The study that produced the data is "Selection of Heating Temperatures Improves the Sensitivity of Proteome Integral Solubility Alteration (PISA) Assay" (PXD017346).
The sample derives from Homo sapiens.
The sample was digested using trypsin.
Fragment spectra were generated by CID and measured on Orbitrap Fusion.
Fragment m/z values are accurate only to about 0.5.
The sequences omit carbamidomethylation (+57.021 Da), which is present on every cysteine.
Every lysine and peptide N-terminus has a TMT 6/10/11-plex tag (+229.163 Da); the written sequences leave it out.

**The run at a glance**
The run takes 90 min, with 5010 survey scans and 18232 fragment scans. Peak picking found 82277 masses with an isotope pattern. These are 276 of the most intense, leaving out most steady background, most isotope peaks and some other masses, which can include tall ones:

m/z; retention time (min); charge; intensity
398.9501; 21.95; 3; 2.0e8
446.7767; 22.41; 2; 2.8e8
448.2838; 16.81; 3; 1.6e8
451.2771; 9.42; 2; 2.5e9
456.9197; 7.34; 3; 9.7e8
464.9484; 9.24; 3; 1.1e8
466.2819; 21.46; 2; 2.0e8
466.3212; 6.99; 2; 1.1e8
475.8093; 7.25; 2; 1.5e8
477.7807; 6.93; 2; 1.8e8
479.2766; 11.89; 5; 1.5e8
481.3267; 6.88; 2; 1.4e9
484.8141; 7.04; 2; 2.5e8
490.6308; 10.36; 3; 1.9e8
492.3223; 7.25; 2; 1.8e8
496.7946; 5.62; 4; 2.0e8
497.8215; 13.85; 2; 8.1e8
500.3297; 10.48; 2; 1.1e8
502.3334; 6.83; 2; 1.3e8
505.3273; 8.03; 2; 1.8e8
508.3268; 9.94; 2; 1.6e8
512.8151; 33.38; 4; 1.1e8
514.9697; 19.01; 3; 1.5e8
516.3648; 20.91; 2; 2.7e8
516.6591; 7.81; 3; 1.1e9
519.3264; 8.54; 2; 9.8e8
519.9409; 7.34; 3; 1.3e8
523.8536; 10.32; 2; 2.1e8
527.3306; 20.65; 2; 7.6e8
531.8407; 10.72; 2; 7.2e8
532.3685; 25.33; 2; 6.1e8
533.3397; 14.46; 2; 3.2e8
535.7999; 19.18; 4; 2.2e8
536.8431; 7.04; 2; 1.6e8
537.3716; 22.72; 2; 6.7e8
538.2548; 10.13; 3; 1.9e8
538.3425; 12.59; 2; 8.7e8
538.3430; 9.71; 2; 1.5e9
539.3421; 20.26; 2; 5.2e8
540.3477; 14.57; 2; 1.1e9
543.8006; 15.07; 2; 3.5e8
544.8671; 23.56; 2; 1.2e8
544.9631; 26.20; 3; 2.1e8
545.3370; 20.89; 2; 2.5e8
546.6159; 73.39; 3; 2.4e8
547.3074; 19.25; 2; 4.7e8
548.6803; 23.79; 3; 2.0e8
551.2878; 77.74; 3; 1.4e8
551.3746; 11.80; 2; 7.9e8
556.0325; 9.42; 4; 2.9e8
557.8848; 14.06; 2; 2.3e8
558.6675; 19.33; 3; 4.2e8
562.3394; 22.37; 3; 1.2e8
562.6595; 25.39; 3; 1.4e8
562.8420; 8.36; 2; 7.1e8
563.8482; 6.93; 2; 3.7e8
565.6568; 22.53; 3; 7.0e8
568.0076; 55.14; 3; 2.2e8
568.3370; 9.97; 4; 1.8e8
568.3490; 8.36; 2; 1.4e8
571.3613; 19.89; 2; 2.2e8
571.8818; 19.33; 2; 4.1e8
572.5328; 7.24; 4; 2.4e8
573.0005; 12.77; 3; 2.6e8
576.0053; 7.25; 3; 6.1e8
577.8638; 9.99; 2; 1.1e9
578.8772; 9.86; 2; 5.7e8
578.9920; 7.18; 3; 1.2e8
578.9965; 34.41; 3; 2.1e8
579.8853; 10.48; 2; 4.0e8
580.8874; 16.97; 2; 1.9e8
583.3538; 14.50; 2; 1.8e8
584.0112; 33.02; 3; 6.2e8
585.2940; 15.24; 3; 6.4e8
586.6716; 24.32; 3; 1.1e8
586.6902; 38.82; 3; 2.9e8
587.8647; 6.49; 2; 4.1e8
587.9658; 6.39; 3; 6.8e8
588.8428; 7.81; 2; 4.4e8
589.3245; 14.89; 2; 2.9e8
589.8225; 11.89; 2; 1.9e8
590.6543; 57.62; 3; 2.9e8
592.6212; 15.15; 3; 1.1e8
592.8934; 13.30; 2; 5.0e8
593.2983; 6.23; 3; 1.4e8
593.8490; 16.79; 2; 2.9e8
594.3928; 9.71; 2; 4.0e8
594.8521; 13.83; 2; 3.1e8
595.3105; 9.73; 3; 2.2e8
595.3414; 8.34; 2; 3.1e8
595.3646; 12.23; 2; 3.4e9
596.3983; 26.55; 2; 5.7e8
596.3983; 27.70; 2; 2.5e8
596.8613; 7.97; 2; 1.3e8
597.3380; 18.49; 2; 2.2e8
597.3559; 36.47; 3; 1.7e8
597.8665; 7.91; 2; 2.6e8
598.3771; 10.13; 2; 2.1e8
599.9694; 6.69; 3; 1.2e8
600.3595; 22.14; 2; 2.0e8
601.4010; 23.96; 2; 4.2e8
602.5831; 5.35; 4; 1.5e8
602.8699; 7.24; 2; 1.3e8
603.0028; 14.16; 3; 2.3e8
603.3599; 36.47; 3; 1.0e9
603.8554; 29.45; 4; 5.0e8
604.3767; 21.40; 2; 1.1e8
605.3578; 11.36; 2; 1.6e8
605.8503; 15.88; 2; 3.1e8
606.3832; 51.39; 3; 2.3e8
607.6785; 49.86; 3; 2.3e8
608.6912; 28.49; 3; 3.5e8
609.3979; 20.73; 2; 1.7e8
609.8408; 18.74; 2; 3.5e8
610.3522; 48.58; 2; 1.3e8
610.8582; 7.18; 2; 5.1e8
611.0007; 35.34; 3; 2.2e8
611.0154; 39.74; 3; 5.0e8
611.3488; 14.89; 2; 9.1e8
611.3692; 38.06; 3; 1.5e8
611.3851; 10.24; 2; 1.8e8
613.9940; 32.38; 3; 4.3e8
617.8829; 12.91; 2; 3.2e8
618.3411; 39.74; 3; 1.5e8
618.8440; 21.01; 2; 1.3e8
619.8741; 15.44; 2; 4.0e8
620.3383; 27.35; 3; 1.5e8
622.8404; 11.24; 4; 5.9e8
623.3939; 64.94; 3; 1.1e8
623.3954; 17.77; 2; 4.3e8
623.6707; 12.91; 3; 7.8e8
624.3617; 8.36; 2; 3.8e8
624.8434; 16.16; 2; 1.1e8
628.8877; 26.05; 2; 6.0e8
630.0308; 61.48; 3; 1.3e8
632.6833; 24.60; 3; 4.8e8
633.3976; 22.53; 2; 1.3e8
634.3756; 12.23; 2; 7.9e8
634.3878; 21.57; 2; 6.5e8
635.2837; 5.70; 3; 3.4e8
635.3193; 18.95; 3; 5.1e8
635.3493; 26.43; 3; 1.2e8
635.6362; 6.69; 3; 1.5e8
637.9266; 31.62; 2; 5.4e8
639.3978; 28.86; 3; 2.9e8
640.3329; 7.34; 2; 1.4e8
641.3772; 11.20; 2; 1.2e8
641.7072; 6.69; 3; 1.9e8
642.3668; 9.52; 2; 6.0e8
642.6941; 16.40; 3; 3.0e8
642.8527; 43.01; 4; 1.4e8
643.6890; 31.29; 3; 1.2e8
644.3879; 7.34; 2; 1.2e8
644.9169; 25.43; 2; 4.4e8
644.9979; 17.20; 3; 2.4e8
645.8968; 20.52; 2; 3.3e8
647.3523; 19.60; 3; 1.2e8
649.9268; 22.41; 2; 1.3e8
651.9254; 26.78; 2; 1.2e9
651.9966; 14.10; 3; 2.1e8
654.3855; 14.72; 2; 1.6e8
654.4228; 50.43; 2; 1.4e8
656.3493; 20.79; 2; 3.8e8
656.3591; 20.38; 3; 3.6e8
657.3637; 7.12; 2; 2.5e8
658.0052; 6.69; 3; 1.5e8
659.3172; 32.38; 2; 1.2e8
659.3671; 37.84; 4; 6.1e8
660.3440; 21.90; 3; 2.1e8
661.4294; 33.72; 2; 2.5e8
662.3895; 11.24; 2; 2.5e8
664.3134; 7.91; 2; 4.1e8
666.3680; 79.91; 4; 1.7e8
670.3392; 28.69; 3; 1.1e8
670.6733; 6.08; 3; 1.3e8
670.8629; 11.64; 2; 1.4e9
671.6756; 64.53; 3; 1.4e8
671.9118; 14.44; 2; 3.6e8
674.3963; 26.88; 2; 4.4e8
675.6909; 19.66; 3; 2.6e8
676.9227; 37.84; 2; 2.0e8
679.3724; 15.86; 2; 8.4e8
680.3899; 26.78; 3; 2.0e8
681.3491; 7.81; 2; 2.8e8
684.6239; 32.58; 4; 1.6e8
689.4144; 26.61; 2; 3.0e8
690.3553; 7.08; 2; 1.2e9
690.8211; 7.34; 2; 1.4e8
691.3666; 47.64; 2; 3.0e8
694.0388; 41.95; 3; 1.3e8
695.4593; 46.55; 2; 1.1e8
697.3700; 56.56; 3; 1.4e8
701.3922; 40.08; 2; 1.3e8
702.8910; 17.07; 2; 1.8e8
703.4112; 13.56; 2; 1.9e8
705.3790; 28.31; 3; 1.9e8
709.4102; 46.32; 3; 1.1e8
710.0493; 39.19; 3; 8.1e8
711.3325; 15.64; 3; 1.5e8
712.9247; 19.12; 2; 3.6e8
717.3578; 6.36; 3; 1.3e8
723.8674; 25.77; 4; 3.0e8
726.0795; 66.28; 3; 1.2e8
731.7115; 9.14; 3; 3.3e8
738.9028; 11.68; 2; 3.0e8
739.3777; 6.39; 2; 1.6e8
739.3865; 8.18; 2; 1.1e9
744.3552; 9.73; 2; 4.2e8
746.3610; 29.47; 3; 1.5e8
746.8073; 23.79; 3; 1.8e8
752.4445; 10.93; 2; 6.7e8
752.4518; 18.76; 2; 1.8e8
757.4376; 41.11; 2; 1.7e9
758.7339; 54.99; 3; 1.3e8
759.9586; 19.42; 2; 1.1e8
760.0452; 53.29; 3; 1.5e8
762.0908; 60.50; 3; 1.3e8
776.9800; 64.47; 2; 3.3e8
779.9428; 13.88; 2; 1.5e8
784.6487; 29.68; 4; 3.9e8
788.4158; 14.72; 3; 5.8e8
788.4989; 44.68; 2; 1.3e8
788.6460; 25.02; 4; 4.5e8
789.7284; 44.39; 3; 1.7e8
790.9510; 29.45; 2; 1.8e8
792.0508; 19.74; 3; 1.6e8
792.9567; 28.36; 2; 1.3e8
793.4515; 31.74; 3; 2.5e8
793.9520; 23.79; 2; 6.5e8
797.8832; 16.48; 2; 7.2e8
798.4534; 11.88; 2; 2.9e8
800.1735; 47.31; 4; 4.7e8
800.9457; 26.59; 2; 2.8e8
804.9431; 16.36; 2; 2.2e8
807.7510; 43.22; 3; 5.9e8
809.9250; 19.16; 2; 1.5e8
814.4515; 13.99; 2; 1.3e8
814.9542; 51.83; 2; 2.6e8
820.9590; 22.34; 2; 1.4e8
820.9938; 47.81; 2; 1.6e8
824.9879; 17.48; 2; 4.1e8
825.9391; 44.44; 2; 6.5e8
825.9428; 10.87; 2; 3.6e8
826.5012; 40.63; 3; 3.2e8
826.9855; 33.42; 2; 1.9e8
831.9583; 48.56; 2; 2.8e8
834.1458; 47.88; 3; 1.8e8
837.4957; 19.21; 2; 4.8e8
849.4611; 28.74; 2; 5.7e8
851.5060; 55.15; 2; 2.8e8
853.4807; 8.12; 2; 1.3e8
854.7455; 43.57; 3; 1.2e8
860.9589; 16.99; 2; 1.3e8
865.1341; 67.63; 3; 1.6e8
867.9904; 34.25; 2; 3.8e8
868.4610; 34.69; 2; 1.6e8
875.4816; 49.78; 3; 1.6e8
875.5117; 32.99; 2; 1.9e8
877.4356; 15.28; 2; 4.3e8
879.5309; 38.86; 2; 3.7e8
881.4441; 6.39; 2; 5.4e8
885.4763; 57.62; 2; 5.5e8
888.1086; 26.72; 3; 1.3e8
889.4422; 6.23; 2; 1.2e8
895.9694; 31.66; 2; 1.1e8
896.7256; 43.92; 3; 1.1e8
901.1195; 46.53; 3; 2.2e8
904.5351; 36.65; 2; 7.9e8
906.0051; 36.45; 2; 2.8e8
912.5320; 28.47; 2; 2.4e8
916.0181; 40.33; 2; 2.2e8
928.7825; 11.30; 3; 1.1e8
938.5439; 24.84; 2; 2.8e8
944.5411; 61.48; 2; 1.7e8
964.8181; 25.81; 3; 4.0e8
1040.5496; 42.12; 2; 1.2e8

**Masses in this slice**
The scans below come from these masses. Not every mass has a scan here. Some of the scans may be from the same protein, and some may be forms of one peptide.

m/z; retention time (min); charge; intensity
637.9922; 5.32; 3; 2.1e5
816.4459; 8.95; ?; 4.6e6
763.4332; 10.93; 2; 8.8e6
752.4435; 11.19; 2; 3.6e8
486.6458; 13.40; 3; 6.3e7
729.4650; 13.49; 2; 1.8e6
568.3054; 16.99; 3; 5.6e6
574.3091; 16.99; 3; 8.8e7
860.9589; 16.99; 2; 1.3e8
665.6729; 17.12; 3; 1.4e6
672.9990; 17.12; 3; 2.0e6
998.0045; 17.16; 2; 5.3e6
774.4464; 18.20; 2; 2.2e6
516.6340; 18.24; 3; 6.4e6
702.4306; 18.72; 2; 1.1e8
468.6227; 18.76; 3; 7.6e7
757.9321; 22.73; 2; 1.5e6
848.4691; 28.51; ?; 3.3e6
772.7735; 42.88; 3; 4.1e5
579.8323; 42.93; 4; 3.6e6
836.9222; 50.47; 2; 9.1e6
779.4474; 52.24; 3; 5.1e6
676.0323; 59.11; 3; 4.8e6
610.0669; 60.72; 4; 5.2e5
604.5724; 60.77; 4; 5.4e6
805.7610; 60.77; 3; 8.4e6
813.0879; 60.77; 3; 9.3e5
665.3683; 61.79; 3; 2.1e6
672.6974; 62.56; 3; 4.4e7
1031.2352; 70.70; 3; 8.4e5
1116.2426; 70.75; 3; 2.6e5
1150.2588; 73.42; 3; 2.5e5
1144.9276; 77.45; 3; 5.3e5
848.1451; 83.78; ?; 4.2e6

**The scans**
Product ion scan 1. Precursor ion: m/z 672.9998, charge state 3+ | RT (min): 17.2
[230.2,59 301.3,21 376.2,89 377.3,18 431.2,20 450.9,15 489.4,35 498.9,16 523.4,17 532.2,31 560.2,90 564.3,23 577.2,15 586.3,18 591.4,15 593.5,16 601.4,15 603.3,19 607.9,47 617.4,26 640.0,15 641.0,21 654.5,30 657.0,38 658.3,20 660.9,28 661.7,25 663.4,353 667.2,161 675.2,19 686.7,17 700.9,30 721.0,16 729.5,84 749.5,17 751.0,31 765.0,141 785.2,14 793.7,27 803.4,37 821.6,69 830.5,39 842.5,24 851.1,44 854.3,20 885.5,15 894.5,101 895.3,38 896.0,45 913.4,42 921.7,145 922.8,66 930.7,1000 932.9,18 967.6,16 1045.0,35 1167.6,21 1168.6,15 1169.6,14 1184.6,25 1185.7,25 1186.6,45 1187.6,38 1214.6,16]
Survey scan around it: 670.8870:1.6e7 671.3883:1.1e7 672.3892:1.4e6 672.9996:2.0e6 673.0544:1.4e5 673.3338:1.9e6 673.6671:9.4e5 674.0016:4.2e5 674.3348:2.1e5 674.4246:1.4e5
Matched peaks: no ion series assigned
Candidates, best first: no confident match

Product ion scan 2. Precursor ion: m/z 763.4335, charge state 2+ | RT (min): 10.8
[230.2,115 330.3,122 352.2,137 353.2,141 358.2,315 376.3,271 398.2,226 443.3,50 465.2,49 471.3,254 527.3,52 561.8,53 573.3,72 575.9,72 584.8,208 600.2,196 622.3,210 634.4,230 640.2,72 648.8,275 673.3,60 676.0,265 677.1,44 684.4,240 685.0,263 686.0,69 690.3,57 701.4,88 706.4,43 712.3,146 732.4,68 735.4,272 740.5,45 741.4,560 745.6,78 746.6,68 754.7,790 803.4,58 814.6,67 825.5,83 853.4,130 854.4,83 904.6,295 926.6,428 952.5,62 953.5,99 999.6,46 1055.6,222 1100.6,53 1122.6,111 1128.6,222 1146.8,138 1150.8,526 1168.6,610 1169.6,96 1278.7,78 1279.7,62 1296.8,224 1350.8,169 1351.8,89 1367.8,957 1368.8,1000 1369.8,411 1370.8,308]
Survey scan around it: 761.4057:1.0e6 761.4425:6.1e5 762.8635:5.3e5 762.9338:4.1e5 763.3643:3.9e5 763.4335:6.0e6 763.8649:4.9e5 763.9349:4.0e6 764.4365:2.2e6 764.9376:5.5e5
Matched peaks:
376.3,y1 +K
527.3,y2 +E[Cation:Na]
712.3,y4 +GQ
825.5,y5 +L
926.6,y6 +T
1055.6,y7 +E
1168.6,y8 +L
584.8,y8²⁺
358.2,b1 +Q
471.3,b2 +L
600.2,b3 +E
701.4,b4 +T
814.6,b5 +L
999.6,b7 +GQ
1150.8,b8 +E[Cation:Na]
684.4,b4-NH3
330.3,a1
443.3,a2
1122.6,a8
754.7,precursor-H2O²⁺
1169.6,y8 M+1
Candidates, best first:
* QLETLGQEK and a sodium ion in place of a proton (+21.982 Da), position not fixed by the fragments | 0.90
Source protein: Keratin, type II cytoskeletal 8 (KRT8, P05787) (or a close relative)

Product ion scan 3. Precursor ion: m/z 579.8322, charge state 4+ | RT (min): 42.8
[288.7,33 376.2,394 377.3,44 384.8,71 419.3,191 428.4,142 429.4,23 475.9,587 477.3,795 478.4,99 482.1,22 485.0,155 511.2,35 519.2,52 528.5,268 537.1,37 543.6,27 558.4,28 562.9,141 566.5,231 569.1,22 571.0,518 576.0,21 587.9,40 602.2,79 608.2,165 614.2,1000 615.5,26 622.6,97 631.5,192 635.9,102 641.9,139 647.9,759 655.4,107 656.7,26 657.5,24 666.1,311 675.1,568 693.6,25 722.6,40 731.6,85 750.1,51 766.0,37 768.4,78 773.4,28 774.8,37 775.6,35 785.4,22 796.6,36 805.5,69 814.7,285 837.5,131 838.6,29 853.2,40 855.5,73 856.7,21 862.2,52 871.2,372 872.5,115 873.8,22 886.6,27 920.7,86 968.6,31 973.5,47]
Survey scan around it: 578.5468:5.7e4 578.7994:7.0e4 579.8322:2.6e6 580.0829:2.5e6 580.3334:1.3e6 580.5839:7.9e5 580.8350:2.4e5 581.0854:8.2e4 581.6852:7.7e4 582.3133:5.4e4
Matched peaks:
376.2,y1 +K
477.3,y2 +T
587.9,y8²⁺
631.5,y9²⁺ +S
675.1,y10²⁺ +S
731.6,y11²⁺ +L
655.4,b4
768.4,b5 +L
855.5,b6 +S
428.4,b6²⁺
968.6,b7 +L
485.0,b7²⁺
528.5,b8²⁺ +S
635.9,b10²⁺ +SQ
814.7,b13²⁺ +DLE
871.2,b14²⁺ +L
920.7,b15²⁺ +V
558.4,y3-H2O
622.6,y9-H2O²⁺
837.5,b6-H2O
562.9,b9-H2O²⁺
377.3,y1 M+1
478.4,y2 M+1
838.6,b6-H2O M+1
Candidates, best first:
* QAPELSLSSQDLELVTK | 0.99
Source protein: DNA fragmentation factor subunit alpha (DFFA, O00273)

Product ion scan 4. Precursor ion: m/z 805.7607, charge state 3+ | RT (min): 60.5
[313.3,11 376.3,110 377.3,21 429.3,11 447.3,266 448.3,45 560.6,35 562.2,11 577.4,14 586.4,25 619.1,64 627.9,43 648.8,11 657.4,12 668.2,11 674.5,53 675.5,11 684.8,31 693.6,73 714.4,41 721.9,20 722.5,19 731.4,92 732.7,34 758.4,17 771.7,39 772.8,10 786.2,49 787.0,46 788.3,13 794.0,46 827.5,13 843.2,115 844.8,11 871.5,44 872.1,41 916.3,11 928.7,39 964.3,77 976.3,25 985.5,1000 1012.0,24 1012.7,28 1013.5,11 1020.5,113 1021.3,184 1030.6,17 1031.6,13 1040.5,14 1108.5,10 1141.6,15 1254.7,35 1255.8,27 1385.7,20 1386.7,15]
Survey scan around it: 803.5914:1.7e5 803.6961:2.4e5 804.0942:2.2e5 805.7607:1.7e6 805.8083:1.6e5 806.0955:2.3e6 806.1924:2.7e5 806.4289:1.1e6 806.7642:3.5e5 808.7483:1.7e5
Matched peaks:
376.3,y1 +K
447.3,y2 +A
674.5,y4 +NI
731.4,y5 +G
377.3,b1 +F
1040.5,b7
1141.6,b8 +T
1254.7,b9 +L
627.9,b9²⁺
1385.7,b10 +M
693.6,b10²⁺
843.2,b13²⁺ +GEL
871.5,b14²⁺ +G
928.7,b15²⁺ +N
985.5,b16²⁺ +I
714.4,y5-NH3
1012.7,y8-H2O
619.1,b9-H2O²⁺
1020.5,b17²⁺ or y17²⁺
448.3,y2 M+1
675.5,y4 M+1
1013.5,y8-H2O M+1
1255.8,b9 M+1
1386.7,b10 M+1
Candidates, best first:
* FSLSCSETLMGELGNIAK | 0.99
Source protein: Guanine deaminase (GDA, Q9Y2T3)

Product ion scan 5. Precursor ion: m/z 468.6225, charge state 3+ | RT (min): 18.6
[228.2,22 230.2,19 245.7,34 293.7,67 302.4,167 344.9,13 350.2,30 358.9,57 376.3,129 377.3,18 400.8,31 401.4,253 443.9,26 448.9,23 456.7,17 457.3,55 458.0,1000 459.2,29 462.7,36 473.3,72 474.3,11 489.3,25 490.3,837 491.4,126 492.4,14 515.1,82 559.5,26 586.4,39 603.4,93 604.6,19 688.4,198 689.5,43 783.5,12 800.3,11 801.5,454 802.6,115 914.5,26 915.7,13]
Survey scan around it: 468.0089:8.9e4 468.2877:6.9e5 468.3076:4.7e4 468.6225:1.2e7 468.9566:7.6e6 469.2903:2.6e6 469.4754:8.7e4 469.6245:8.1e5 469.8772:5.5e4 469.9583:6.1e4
Matched peaks:
376.3,y1 +K
490.3,y2 +N
245.7,y2²⁺
603.4,y3 +I
302.4,y3²⁺
358.9,y4²⁺ +I
559.5,b3 +ESI
688.4,b4 +E
801.5,b5 +I
401.4,b5²⁺
914.5,b6 +I
458.0,b6²⁺
473.3,y2-NH3
586.4,y3-NH3
448.9,b6-H2O²⁺
515.1,b7²⁺ or y7-NH3²⁺
462.7,precursor-H2O³⁺
377.3,y1 M+1
474.3,y2-NH3 M+1
491.4,y2 M+1
604.6,y3 M+1
689.5,b4 M+1
802.6,b5 M+1
915.7,b6 M+1
Candidates, best first:
* ESIEIINK | 0.99
Source protein: Ornithine aminotransferase, mitochondrial (OAT, P04181)

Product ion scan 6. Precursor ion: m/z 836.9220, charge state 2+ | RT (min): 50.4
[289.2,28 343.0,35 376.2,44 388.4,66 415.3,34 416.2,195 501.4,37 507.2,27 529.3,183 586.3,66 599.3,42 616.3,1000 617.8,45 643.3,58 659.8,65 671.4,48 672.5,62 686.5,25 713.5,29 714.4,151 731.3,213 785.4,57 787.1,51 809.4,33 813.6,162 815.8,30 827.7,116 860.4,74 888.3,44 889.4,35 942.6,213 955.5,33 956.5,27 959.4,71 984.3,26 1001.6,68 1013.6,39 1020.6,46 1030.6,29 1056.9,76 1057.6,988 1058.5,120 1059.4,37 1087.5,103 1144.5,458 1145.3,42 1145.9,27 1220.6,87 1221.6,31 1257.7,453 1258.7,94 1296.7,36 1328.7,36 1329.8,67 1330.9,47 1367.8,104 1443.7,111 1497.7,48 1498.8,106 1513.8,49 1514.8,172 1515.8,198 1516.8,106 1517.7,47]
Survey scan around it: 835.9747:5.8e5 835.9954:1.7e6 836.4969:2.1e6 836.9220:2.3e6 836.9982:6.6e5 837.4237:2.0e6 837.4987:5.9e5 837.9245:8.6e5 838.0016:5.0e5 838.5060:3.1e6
Matched peaks:
616.3,y4
731.3,y5 +D
860.4,y6 +E
959.4,y7 +V
1030.6,y8 +A
1087.5,y9 +G
1144.5,y10 +G
1257.7,y11 +L
416.2,b1 +W
529.3,b2 +L
586.3,b3 +G
643.3,b4 +G
714.4,b5 +A
813.6,b6 +V
942.6,b7 +E
1057.6,b8 +D
1220.6,b9 +Y
1367.8,b10 +F
1498.8,b11 +M
289.2,y2-NH3
599.3,y4-NH3
388.4,a1
501.4,a2
686.5,a5
827.7,precursor-H2O²⁺
1058.5,b8 M+1
1221.6,b9 M+1
1258.7,y11 M+1
Candidates, best first:
* WLGGAVEDYFMR | 0.99
Source protein: Pre-rRNA-processing protein TSR2 homolog (TSR2, Q969E8)

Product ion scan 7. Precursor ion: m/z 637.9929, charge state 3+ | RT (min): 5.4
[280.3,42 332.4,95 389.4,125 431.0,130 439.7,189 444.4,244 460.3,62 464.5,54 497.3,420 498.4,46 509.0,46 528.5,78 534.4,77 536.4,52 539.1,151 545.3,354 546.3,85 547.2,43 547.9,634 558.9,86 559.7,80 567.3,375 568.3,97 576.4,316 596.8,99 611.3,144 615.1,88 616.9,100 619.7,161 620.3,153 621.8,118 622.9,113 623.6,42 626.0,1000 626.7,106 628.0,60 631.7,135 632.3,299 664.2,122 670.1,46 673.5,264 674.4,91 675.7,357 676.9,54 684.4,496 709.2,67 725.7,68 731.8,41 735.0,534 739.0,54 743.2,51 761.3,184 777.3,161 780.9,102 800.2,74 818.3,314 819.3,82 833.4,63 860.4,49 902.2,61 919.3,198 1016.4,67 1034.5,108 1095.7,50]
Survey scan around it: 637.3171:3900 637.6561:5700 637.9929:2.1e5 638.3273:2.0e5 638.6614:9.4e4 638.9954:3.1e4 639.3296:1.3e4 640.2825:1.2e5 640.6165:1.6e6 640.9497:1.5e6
Matched peaks:
545.3,y5
761.3,y7 +SE
818.3,y8 +G
919.3,y9 +T
460.3,y9²⁺
1034.5,y10 +D
673.5,y13²⁺ +PLT
567.3,b3 +HAE
777.3,b5 +PL
389.4,b5²⁺
439.7,b6²⁺ +T
497.3,b7²⁺ +D
547.9,b8²⁺ +T
576.4,b9²⁺ +G
619.7,b10²⁺ +S
684.4,b11²⁺ +E
735.0,b12²⁺ +T
1016.4,y10-H2O
664.2,b4 or y13-H2O²⁺
546.3,y5 M+1
819.3,y8 M+1
Candidates, best first:
* HAEPLTDTGSETPTAR | 0.99
Source protein: Glutamate-rich protein 1 (ERICH1, Q86X53)

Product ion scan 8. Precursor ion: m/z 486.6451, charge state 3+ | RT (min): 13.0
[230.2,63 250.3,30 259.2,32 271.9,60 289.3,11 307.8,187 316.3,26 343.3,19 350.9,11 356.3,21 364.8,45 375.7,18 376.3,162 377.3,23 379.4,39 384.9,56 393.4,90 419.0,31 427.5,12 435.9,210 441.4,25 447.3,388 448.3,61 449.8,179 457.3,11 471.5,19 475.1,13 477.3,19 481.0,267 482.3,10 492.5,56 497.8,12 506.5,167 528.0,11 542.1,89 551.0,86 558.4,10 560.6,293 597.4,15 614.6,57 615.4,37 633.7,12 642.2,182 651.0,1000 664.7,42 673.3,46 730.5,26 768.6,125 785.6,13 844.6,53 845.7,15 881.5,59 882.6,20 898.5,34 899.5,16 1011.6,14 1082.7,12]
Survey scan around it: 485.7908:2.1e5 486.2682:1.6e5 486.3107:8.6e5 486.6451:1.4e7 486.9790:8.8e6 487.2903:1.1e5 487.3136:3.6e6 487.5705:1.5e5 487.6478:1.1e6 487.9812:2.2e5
Matched peaks:
376.3,y1 +K
447.3,y2 +A
560.6,y3 +L
673.3,y4 +L
730.5,y5 +G
844.6,y6 +N
250.3,b2²⁺ +LR
307.8,b3²⁺ +D
364.8,b4²⁺ +N
393.4,b5²⁺ +G
898.5,b6 +L
449.8,b6²⁺
506.5,b7²⁺ +L
542.1,b8²⁺ +A
377.3,y1 M+1
448.3,y2 M+1
845.7,y6 M+1
899.5,b6 M+1
Candidates, best first:
* LRDNGLLAK | 0.99
Source protein: Ornithine aminotransferase, mitochondrial (OAT, P04181)

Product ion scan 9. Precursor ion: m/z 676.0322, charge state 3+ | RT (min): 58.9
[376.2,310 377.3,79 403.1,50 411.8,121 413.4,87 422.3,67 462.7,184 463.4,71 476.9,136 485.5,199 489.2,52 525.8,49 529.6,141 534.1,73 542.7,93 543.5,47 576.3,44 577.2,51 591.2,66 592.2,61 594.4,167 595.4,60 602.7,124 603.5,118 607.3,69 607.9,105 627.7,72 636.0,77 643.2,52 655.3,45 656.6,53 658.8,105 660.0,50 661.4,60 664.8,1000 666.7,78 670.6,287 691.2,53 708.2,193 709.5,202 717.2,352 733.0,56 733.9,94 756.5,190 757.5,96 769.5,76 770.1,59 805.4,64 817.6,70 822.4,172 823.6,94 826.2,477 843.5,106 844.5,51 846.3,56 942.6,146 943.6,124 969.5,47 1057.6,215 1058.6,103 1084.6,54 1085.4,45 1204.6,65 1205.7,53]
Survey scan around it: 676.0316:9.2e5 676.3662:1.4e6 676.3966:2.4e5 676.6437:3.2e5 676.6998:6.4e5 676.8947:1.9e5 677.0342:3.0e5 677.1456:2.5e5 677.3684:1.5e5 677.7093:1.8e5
Matched peaks:
376.2,y1 +K
594.4,y2 +W[Dioxidation]
822.4,y4 +NN
411.8,y4²⁺
969.5,y5 +F
485.5,y5²⁺
1084.6,y6 +D
542.7,y6²⁺
636.0,y8²⁺ +SV
756.5,b4
843.5,b5 +S
942.6,b6 +V
1057.6,b7 +D
529.6,b7²⁺
1204.6,b8 +F
602.7,b8²⁺
660.0,b9²⁺ +N
717.2,b10²⁺ +N
826.2,b11²⁺ +W[Dioxidation]
805.4,y4-NH3
462.7,b6-H2O²⁺
377.3,y1 M+1
595.4,y2 M+1
757.5,b4 M+1
823.6,y4 M+1
844.5,b5 M+1
1058.6,b7 M+1
1085.4,y6 M+1
1205.7,b8 M+1
Candidates, best first:
* LNWLSVDFNNW[Dioxidation]K | 0.90
Source protein: Prostaglandin E synthase 3 (PTGES3, Q15185)

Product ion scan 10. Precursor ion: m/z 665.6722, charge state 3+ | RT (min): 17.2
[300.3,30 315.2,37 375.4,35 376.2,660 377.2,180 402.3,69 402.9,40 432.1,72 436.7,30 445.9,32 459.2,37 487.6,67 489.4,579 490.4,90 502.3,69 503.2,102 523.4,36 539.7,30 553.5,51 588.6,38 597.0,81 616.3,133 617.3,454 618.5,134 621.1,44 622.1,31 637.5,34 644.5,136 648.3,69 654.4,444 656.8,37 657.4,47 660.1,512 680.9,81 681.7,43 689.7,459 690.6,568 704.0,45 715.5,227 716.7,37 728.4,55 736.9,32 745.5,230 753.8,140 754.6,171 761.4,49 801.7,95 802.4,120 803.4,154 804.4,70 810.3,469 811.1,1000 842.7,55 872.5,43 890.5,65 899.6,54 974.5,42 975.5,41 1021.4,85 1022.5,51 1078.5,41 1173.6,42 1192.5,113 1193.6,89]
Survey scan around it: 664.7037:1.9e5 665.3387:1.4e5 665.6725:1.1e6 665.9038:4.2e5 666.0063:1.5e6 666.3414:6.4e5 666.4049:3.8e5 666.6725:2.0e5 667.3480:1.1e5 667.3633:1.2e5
Matched peaks:
376.2,y1 +K
489.4,y2 +I
617.3,y3 +Q
803.4,y4 +W
974.5,y6 +GN
553.5,y7²⁺ +M
890.5,b6
445.9,b6²⁺
1021.4,b7 +M
1078.5,b8 +G
539.7,b8²⁺
1192.5,b9 +N
689.7,b10²⁺ +W
753.8,b11²⁺ +Q
810.3,b12²⁺ +I
899.6,y5-H2O
657.4,b4-H2O
436.7,b6-H2O²⁺
502.3,b7-H2O²⁺
680.9,b10-H2O²⁺
597.0,y8²⁺ or b9²⁺
377.2,y1 M+1
490.4,y2 M+1
618.5,y3 M+1
804.4,y4 M+1
1022.5,b7 M+1
1193.6,b9 M+1
Candidates, best first:
* SNEDQSMGNWQIK | 0.99
Source protein: Prelamin-A/C (LMNA, P02545)

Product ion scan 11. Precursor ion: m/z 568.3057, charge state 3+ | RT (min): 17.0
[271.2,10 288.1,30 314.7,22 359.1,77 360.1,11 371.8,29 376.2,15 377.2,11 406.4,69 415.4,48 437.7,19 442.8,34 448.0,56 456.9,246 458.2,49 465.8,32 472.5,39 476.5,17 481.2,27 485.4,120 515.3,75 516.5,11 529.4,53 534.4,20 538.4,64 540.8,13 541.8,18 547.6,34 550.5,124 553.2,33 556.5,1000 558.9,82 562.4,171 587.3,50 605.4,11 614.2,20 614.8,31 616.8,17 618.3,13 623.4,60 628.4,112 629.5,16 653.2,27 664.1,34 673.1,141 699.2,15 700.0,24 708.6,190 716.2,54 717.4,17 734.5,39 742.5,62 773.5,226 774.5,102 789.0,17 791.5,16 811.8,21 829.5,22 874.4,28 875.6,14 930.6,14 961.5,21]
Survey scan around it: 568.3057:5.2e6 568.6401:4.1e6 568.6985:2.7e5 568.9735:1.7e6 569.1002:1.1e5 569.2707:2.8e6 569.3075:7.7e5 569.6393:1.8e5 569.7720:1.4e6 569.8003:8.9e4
Matched peaks: no ion series assigned
Candidates, best first: unidentified

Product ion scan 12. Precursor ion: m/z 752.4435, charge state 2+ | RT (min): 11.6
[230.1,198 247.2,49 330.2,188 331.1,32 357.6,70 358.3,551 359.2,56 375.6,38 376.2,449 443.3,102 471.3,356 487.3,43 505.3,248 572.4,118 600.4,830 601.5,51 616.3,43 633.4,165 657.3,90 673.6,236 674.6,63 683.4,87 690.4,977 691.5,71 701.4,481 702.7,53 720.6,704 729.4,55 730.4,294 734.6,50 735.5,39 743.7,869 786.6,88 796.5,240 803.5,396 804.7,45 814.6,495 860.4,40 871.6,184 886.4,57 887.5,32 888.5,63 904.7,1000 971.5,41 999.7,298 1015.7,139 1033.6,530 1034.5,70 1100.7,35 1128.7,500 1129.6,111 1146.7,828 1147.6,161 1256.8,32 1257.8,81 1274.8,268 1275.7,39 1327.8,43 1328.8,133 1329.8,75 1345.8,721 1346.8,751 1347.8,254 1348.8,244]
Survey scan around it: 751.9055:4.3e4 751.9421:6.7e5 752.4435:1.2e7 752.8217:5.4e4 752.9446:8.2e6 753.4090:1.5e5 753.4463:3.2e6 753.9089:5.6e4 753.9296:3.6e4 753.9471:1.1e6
Against scan 2, the neutral mass is about 21.98 Da lighter. Recurring here: that scan's b1, b2, b3, b4, b5, b7 and y1. Shifted by that mass: that scan's b8 to 1128.7, y2 to 505.3, y4 to 690.4, y5 to 803.5, y6 to 904.7.
Matched peaks:
376.2,y1 +K
505.3,y2 +E
633.4,y3 +Q
690.4,y4 +G
803.5,y5 +L
904.7,y6 +T
1033.6,y7 +E
1146.7,y8 +L
358.3,b1 +Q
471.3,b2 +L
600.4,b3 +E
701.4,b4 +T
814.6,b5 +L
871.6,b6 +G
999.7,b7 +Q
1128.7,b8 +E
487.3,y2-H2O
683.4,b4-H2O
796.5,b5-H2O
330.2,a1
443.3,a2
572.4,a3
971.5,a7
1100.7,a8
786.6,a5 or y5-NH3
743.7,precursor-H2O²⁺
601.5,b3 M+1
691.5,y4 M+1
804.7,y5 M+1
1034.5,y7 M+1
1147.6,y8 M+1
Candidates, best first:
* QLETLGQEK | 0.99
Source protein: Keratin, type II cytoskeletal 8 (KRT8, P05787) (or a close relative)

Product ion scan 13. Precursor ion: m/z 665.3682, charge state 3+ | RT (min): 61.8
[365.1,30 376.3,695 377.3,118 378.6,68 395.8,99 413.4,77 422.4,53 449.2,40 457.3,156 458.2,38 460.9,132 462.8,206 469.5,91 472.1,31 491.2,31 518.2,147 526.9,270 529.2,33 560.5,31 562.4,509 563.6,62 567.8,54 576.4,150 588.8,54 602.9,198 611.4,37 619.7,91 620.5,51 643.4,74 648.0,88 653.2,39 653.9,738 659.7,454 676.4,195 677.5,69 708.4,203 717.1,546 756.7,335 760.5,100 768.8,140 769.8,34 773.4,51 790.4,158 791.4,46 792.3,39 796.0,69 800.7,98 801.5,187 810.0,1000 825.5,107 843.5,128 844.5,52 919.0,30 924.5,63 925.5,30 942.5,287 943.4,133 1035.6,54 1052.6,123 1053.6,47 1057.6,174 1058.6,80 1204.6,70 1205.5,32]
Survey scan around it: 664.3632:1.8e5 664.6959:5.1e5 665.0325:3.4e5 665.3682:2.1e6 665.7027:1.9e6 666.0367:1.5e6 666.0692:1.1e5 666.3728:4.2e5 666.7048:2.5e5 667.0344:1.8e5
Relative to scan 9, this peptide measures about 31.99 Da lighter. Recurring here: scan 9's b5, b6, b7, b7²⁺, b8, b8²⁺, b10²⁺ and y1. Moved by the same mass, divided by the ion's charge: that scan's b11²⁺ to 810.0, y2 to 562.4, y4 to 790.4, y4²⁺ to 395.8, y5²⁺ to 469.5.
Matched peaks:
376.3,y1 +K
562.4,y2 +W
676.4,y3 +N
790.4,y4 +N
395.8,y4²⁺
469.5,y5²⁺ +F
1052.6,y6 +D
526.9,y6²⁺
576.4,y7²⁺ +V
619.7,y8²⁺ +S
457.3,b2 +LN
643.4,b3 +W
843.5,b5 +LS
942.5,b6 +V
1057.6,b7 +D
529.2,b7²⁺
1204.6,b8 +F
602.9,b8²⁺
717.1,b10²⁺ +NN
810.0,b11²⁺ +W
773.4,y4-NH3
760.5,y10-H2O²⁺
825.5,b5-H2O
924.5,b6-H2O
462.8,b6-H2O²⁺
377.3,y1 M+1
458.2,b2 M+1
563.6,y2 M+1
677.5,y3 M+1
791.4,y4 M+1
844.5,b5 M+1
925.5,b6-H2O M+1
943.4,b6 M+1
1053.6,y6 M+1
1058.6,b7 M+1
1205.5,b8 M+1
Candidates, best first:
* LNWLSVDFNNWK | 0.99
Source protein: Prostaglandin E synthase 3 (PTGES3, Q15185)

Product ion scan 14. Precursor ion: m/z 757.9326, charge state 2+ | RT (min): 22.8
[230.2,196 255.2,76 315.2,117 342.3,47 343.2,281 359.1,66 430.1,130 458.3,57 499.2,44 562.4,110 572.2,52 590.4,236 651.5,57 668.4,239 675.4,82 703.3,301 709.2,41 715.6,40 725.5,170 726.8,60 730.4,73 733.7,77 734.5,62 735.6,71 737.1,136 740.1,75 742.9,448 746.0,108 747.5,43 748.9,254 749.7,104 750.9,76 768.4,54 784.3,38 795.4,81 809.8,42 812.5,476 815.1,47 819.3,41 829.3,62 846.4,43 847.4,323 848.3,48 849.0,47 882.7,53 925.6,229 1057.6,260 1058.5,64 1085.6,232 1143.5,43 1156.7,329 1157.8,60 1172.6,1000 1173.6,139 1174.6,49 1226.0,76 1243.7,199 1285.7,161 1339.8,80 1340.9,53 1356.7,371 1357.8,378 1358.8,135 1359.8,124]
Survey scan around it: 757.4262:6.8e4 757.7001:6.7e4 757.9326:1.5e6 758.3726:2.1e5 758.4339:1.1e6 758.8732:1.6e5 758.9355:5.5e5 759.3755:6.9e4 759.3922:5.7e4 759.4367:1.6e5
Matched peaks:
359.1,y3 +SPR
458.3,y4 +V
668.4,y6 +PI
812.5,y8 +GS
925.6,y9 +I
1085.6,y10 +C
1172.6,y11 +S
343.2,b1 +L
590.4,b3 +SC
703.3,b4 +I
847.4,b6 +GS
1057.6,b8 +PI
1156.7,b9 +V
1243.7,b10 +S
255.2,y2-NH3
342.3,y3-NH3
651.5,y6-NH3
572.2,b3-H2O
315.2,a1
562.4,a3
675.4,a4
748.9,precursor-H2O²⁺
848.3,b6 M+1
1058.5,b8 M+1
1157.8,b9 M+1
1173.6,y11 M+1
Candidates, best first:
* LSCIGSPIVSPR | 0.99
Source protein: F-box only protein 5 (FBXO5, Q9UKT4)

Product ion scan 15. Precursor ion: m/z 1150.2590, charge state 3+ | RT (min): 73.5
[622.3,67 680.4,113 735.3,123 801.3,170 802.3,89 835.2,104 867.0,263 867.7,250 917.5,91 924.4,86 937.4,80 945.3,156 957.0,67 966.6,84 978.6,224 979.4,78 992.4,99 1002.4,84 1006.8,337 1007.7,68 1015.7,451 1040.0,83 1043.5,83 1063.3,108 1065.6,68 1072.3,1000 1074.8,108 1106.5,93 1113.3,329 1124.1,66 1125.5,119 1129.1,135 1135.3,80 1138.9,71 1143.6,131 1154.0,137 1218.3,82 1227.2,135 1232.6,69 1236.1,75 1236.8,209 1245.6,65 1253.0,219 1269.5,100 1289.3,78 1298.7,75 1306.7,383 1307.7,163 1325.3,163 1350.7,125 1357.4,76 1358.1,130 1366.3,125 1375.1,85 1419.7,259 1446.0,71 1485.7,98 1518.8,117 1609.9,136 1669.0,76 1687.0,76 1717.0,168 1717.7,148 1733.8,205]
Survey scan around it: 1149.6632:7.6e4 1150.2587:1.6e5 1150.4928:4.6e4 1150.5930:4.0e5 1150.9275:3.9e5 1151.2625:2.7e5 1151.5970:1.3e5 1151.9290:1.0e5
Matched peaks:
735.3,y6
1143.6,y10
1306.7,y11 +Y
1419.7,y12 +L
1518.8,y13 +V
1717.0,y15 +PT
924.4,y16²⁺ +M
1236.1,y22²⁺
978.6,b6
1245.6,b9 +PGL
680.4,b10²⁺ +N
867.0,b13²⁺ +IEM
1015.7,b16²⁺ +PTV
1072.3,b17²⁺ +L
1154.0,b18²⁺ +Y
1253.0,b20²⁺ +PT
1358.1,b22²⁺ +PL
1125.5,y10-H2O
1227.2,y22-H2O²⁺
957.0,b15-H2O²⁺
1006.8,b16-H2O²⁺
1063.3,b17-H2O²⁺
979.4,b6 M+1
1307.7,y11 M+1
Candidates, best first:
* FM[Oxidation]FHGLPGLNIEMPTVLYPTPLPQYDGR | 0.90
Source protein: HEAT repeat-containing protein 6 (HEATR6, Q6AI08)

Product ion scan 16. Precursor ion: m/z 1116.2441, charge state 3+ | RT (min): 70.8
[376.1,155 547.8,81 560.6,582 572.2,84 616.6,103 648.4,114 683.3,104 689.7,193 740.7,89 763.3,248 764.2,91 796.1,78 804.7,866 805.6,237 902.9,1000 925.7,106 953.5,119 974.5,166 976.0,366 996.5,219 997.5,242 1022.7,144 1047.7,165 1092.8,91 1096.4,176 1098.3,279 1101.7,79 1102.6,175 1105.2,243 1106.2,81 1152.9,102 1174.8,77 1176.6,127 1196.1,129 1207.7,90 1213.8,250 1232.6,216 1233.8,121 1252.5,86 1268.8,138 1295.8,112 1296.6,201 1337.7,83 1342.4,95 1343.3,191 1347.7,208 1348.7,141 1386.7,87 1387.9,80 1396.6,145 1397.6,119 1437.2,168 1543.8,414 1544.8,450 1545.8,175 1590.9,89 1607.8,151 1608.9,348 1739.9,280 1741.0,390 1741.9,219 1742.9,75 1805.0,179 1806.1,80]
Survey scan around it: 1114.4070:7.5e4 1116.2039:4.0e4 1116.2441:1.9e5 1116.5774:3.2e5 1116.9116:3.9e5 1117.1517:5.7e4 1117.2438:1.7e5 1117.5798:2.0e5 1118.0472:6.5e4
Matched peaks:
376.1,y1 +K
683.3,y4 +YGS
925.7,y6 +EL
1022.7,y7 +P
560.6,y8²⁺ +P
1232.6,y9 +L
1347.7,y10 +D
1607.8,y12 +PY
804.7,y12²⁺
902.9,y14²⁺ +PV
976.0,y15²⁺ +F
1176.6,y19²⁺
996.5,b7
648.4,b10²⁺ +PMA
1396.6,b11 +T
1543.8,b12 +F
1739.9,b14 +PV
1101.7,y8-H2O
1102.6,y8-NH3
1590.9,y12-NH3
1295.8,y21-H2O²⁺ or b10
1348.7,y10 M+1
1397.6,b11 M+1
1544.8,b12 M+1
Candidates, best first:
* FFAGSQEPMATFPVPYDLPPELYGSK | 0.99
Source protein: Tyrosyl-DNA phosphodiesterase 1 (TDP1, Q9NUW8)

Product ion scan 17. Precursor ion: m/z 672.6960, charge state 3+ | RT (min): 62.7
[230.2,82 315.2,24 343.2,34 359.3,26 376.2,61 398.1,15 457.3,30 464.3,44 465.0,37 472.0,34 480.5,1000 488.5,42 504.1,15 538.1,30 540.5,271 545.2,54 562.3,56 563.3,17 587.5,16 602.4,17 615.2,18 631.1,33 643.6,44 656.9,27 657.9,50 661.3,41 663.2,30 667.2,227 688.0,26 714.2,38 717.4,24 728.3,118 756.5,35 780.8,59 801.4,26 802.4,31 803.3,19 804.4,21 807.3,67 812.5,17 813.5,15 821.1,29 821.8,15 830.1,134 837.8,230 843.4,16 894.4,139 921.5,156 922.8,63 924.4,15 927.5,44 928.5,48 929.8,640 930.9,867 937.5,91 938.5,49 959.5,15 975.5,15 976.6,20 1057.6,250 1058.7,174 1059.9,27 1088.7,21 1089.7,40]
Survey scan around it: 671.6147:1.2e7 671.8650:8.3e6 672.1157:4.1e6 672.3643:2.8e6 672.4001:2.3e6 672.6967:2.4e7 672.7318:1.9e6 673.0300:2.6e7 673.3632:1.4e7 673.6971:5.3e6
Matched peaks: no ion series assigned
Candidates, best first: no confident match

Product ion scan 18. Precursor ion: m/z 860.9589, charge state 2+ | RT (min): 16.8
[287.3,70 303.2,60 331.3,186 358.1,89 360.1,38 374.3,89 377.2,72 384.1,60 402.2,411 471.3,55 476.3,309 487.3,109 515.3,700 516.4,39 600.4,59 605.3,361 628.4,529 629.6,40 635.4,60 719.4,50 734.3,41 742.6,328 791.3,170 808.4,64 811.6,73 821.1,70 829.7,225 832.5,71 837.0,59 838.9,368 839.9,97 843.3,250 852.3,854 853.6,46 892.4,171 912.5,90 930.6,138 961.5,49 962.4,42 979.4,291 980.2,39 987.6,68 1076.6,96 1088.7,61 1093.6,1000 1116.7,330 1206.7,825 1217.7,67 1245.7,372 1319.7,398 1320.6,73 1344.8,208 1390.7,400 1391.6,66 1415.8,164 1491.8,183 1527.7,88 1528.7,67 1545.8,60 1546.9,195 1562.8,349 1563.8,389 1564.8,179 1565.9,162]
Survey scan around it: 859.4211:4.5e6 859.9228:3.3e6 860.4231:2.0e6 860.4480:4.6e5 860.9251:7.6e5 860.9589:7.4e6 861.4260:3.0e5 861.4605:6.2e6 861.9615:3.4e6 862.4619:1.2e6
Matched peaks:
377.2,y3 +AMR
476.3,y4 +V
605.3,y5 +E
734.3,y6 +E
791.3,y7 +G
892.4,y8 +T
979.4,y9 +S
1093.6,y10 +N
1206.7,y11 +I
1319.7,y12 +L
1390.7,y13 +A
331.3,b1 +T
402.2,b2 +A
515.3,b3 +L
628.4,b4 +I
742.6,b5 +N
829.7,b6 +S
930.6,b7 +T
987.6,b8 +G
1116.7,b9 +E
1245.7,b10 +E
1344.8,b11 +V
1415.8,b12 +A
1546.9,b13 +M
360.1,y3-NH3
961.5,y9-H2O
1076.6,y10-NH3
384.1,b2-H2O
811.6,b6-H2O
912.5,b7-H2O
303.2,a1
374.3,a2
487.3,a3
600.4,a4
1088.7,a9
1217.7,a10
852.3,precursor-H2O²⁺
516.4,b3 M+1
629.6,b4 M+1
1320.6,y12 M+1
1391.6,y13 M+1
Candidates, best first:
* TALINSTGEEVAMR | 0.99
Source protein: Prelamin-A/C (LMNA, P02545)

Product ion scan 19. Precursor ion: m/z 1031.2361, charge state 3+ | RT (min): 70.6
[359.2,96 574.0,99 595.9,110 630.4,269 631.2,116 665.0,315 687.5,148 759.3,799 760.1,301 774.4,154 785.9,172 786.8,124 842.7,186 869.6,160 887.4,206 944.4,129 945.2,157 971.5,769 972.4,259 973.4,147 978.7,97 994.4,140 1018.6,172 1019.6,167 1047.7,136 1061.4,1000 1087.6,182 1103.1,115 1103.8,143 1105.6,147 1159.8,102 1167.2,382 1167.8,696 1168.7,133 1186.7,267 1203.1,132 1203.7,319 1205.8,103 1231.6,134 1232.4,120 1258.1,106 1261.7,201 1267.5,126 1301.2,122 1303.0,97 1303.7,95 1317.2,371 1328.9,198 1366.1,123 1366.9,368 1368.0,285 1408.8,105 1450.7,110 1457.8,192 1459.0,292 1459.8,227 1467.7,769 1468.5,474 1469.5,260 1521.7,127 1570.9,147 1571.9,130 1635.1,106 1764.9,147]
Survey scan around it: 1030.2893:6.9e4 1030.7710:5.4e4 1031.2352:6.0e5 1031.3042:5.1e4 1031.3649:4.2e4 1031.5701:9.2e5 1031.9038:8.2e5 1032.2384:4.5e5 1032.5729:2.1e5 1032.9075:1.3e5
Matched peaks:
630.4,y5
759.3,y6 +E
971.5,y8 +PD
665.0,y9²⁺ +K
1457.8,y10 +E
1570.9,y11 +L
785.9,y11²⁺
842.7,y12²⁺ +L
944.4,y14²⁺ +GF
994.4,y15²⁺ +V
1103.1,y17²⁺ +MS
1159.8,y18²⁺ +L
1203.1,y19²⁺ +S
1303.7,y21²⁺ +SI
359.2,b1 +E
687.5,b4 +QSI
774.4,b5 +S
887.4,b6 +L
1018.6,b7 +M
1105.6,b8 +S
1261.7,b10 +VG
1408.8,b11 +F
1521.7,b12 +L
1061.4,b15²⁺ +LEK
1167.2,b17²⁺ +PD
1231.6,b18²⁺ +E
1267.5,b19²⁺ +A
1366.1,b21²⁺ +VV
1087.6,b8-H2O
1186.7,b9-H2O
1258.1,b19-H2O²⁺
631.2,y5 M+1
972.4,y8 M+1
1571.9,y11 M+1
Candidates, best first:
* EQSISLMSVGFLLEKPDEAVVWR | 0.99
Source protein: Cytosolic Fe-S cluster assembly factor NUBP2 (NUBP2, Q9Y5Y2)

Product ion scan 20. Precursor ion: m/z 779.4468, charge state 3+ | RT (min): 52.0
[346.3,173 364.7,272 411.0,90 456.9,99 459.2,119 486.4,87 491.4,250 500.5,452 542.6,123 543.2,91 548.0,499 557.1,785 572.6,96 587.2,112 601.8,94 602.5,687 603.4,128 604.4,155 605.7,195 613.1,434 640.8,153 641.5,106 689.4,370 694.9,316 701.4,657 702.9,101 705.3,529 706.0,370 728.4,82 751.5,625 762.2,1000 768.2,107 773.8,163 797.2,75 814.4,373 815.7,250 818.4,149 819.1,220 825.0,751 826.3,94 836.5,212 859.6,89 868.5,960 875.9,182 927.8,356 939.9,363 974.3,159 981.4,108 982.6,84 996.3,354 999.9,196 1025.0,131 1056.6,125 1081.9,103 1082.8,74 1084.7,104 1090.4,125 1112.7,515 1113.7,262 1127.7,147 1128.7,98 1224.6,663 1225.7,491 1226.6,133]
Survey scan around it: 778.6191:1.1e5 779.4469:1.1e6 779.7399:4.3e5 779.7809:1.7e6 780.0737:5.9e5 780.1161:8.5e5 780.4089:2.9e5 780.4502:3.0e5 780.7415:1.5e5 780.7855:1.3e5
Matched peaks:
346.3,y3 +GNR
459.2,y4 +I
587.2,y5 +Q
701.4,y6 +N
814.4,y7 +I
927.8,y8 +L
1056.6,y9 +E
1127.7,y10 +A
1224.6,y11 +P
613.1,y11²⁺
728.4,b4
364.7,b4²⁺
456.9,b6²⁺ +LA
500.5,b7²⁺ +S
1112.7,b8 +L
557.1,b8²⁺
605.7,b9²⁺ +P
640.8,b10²⁺ +A
705.3,b11²⁺ +E
762.2,b12²⁺ +L
818.4,b13²⁺ +I
875.9,b14²⁺ +N
939.9,b15²⁺ +Q
996.3,b16²⁺ +I
1025.0,b17²⁺ +G
1081.9,b18²⁺ +N
773.8,precursor-H2O³⁺
1113.7,b8 M+1
1128.7,y10 M+1
1225.7,y11 M+1
Candidates, best first:
* VRQDLASLPAELINQIGNR | 0.99
Source protein: Nucleus accumbens-associated protein 1 (NACC1, Q96RE7)

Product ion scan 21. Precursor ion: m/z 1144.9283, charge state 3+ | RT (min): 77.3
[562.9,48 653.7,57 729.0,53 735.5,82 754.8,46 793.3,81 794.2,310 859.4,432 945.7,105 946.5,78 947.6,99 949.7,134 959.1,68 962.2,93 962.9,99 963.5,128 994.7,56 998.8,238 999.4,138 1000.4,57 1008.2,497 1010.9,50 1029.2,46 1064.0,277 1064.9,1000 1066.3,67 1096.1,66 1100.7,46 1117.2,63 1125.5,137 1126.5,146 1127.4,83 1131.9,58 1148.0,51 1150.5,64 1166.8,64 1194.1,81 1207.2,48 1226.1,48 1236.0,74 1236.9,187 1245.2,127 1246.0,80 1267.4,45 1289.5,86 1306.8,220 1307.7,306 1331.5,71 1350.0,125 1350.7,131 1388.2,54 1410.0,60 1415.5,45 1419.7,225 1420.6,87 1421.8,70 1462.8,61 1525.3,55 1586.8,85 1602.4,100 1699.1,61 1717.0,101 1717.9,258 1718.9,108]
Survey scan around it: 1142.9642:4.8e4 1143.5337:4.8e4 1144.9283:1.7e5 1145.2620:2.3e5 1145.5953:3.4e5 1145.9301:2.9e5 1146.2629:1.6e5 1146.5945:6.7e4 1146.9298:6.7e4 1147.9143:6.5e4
Against scan 15, this peptide measures about 15.99 Da lighter. Shared peaks include that scan's y6, y11 and y12. Moved by the same mass, divided by the ion's charge: that scan's b6 to 962.9, b17²⁺ to 1064.0, b22²⁺ to 1350.0.
Matched peaks:
735.5,y6
945.7,y8 +PL
1306.8,y11 +YPT
1419.7,y12 +L
962.9,b6
729.0,b11²⁺
1064.0,b17²⁺
1194.1,b19²⁺ +YP
1350.0,b22²⁺ +TPL
1125.5,y10-H2O
998.8,b16-H2O²⁺
859.4,y15²⁺ or b13²⁺
1717.0,y15 or b13
1420.6,y12 M+1
Candidates, best first:
* FMFHGLPGLNIEMPTVLYPTPLPQYDGR | 0.90
Source protein: HEAT repeat-containing protein 6 (HEATR6, Q6AI08)

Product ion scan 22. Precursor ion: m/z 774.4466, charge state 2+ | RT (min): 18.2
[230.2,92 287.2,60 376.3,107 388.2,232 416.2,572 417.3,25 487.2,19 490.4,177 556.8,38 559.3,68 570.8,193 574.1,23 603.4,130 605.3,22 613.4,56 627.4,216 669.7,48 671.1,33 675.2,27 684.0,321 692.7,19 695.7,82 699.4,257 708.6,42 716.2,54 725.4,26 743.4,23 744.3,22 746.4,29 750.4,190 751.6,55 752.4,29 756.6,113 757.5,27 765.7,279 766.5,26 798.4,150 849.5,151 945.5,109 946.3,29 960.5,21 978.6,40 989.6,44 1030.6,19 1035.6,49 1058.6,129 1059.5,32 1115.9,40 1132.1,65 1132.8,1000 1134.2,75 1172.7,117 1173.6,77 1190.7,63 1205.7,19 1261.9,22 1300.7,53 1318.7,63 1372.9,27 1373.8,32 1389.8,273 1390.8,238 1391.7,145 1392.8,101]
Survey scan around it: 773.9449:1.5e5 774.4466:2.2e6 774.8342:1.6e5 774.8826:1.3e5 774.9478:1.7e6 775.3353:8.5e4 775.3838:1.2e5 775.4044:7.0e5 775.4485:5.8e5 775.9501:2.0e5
Matched peaks:
376.3,y1 +K
490.4,y2 +N
603.4,y3 +I
750.4,y4 +F
849.5,y5 +V
978.6,y6 +E
1035.6,y7 +G
1132.8,y8 +P
287.2,b1 +G
416.2,b2 +E
699.4,b5 +PGE
798.4,b6 +V
945.5,b7 +F
1058.6,b8 +I
1172.7,b9 +N
960.5,y6-H2O
388.2,a2
1030.6,a8
765.7,precursor-H2O²⁺
417.3,b2 M+1
751.6,y4 M+1
1059.5,b8 M+1
1173.6,b9 M+1
Candidates, best first:
* GEPGEVFINK | 0.99
Source protein: Splicing factor, proline- and glutamine-rich (SFPQ, P23246)

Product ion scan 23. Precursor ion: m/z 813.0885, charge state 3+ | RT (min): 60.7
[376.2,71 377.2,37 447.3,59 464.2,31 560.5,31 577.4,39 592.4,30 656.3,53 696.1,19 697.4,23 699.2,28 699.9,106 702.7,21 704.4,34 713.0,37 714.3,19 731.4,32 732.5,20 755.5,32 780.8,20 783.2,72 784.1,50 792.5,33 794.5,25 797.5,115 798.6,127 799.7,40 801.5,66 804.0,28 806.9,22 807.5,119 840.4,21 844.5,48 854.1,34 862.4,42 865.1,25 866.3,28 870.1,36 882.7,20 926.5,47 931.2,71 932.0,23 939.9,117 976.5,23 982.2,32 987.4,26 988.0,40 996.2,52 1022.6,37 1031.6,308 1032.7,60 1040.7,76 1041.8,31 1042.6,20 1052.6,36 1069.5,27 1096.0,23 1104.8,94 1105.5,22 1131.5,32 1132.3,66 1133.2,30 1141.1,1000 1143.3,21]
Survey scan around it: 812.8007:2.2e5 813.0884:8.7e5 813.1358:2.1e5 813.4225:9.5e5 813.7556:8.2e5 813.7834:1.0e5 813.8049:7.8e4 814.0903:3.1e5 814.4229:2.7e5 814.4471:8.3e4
Relative to scan 4, the neutral mass is about 21.98 Da heavier. Shared peaks include that scan's y1, y2 and y5. Shifted by that mass, divided by the ion's charge: scan 4's b15²⁺ to 939.9.
Matched peaks:
376.2,y1 +K
447.3,y2 +A
560.5,y3 +I
731.4,y5 +GN
844.5,y6 +L
1052.6,y8 +GE[Cation:Na]
592.4,y9²⁺ +M
807.5,y13²⁺
464.2,b2 +FS
577.4,b3 +L
797.5,b12²⁺
939.9,b15²⁺ +LGN
798.6,y13-H2O²⁺
Candidates, best first:
* FSLSCSETLMGELGNIAK with a sodium ion in place of a proton (+21.982 Da) (unlocalised) | 0.90
Source protein: Guanine deaminase (GDA, Q9Y2T3)

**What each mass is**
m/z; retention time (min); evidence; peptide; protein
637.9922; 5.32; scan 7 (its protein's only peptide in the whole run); HAEPLTDTGSETPTAR; ERICH1 (rests on one peptide)
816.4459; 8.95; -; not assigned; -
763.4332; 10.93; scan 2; QLETLGQEK plus a sodium ion in place of a proton (+21.982 Da), site not determined; KRT8 (or a close relative)
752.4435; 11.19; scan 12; QLETLGQEK; KRT8 (or a close relative)
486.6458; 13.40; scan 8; LRDNGLLAK; OAT
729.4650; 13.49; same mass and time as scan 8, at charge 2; LRDNGLLAK; OAT
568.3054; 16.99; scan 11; not assigned; -
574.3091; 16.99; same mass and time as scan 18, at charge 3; TALINSTGEEVAMR; LMNA
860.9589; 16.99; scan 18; TALINSTGEEVAMR; LMNA
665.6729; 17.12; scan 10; SNEDQSMGNWQIK; LMNA
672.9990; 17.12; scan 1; not assigned; -
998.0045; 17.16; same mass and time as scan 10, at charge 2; SNEDQSMGNWQIK; LMNA
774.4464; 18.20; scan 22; GEPGEVFINK; SFPQ
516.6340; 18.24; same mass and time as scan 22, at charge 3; GEPGEVFINK; SFPQ
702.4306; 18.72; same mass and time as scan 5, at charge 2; ESIEIINK; OAT
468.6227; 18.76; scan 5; ESIEIINK; OAT
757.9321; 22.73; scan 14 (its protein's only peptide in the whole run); LSCIGSPIVSPR; FBXO5 (rests on one peptide)
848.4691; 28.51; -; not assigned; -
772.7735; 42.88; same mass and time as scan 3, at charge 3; QAPELSLSSQDLELVTK; DFFA
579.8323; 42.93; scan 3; QAPELSLSSQDLELVTK; DFFA
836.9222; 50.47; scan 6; WLGGAVEDYFMR; TSR2
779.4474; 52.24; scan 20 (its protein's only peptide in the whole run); VRQDLASLPAELINQIGNR; NACC1 (rests on one peptide)
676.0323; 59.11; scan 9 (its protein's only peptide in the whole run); LNWLSVDFNNW[Dioxidation]K; PTGES3 (rests on one peptide)
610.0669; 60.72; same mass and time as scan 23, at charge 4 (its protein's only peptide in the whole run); FSLSCSETLMGELGNIAK with a sodium ion in place of a proton (+21.982 Da) (unlocalised); GDA (rests on one peptide)
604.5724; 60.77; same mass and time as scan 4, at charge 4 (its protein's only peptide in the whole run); FSLSCSETLMGELGNIAK; GDA (rests on one peptide)
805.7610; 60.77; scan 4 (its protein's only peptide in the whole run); FSLSCSETLMGELGNIAK; GDA (rests on one peptide)
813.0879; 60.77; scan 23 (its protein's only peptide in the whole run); FSLSCSETLMGELGNIAK plus a sodium ion in place of a proton (+21.982 Da), site not determined; GDA (rests on one peptide)
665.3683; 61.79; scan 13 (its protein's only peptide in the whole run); LNWLSVDFNNWK; PTGES3 (rests on one peptide)
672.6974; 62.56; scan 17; not assigned; -
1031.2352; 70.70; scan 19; EQSISLMSVGFLLEKPDEAVVWR; NUBP2
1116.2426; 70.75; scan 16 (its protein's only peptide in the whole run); FFAGSQEPMATFPVPYDLPPELYGSK; TDP1 (rests on one peptide)
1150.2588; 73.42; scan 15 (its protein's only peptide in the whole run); FM[Oxidation]FHGLPGLNIEMPTVLYPTPLPQYDGR; HEATR6 (rests on one peptide)
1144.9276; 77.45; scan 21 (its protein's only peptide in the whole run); FMFHGLPGLNIEMPTVLYPTPLPQYDGR; HEATR6 (rests on one peptide)
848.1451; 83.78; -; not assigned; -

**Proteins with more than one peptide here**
- Scans 5 and 8: 2 peptides of Ornithine aminotransferase, mitochondrial (OAT, P04181). These scans cover residues 397-405 and 427-434 of its 439 residues.
- Scans 10 and 18: 2 peptides of Prelamin-A/C (LMNA, P02545). These scans cover residues 458-470 and 528-541 of its 664 residues.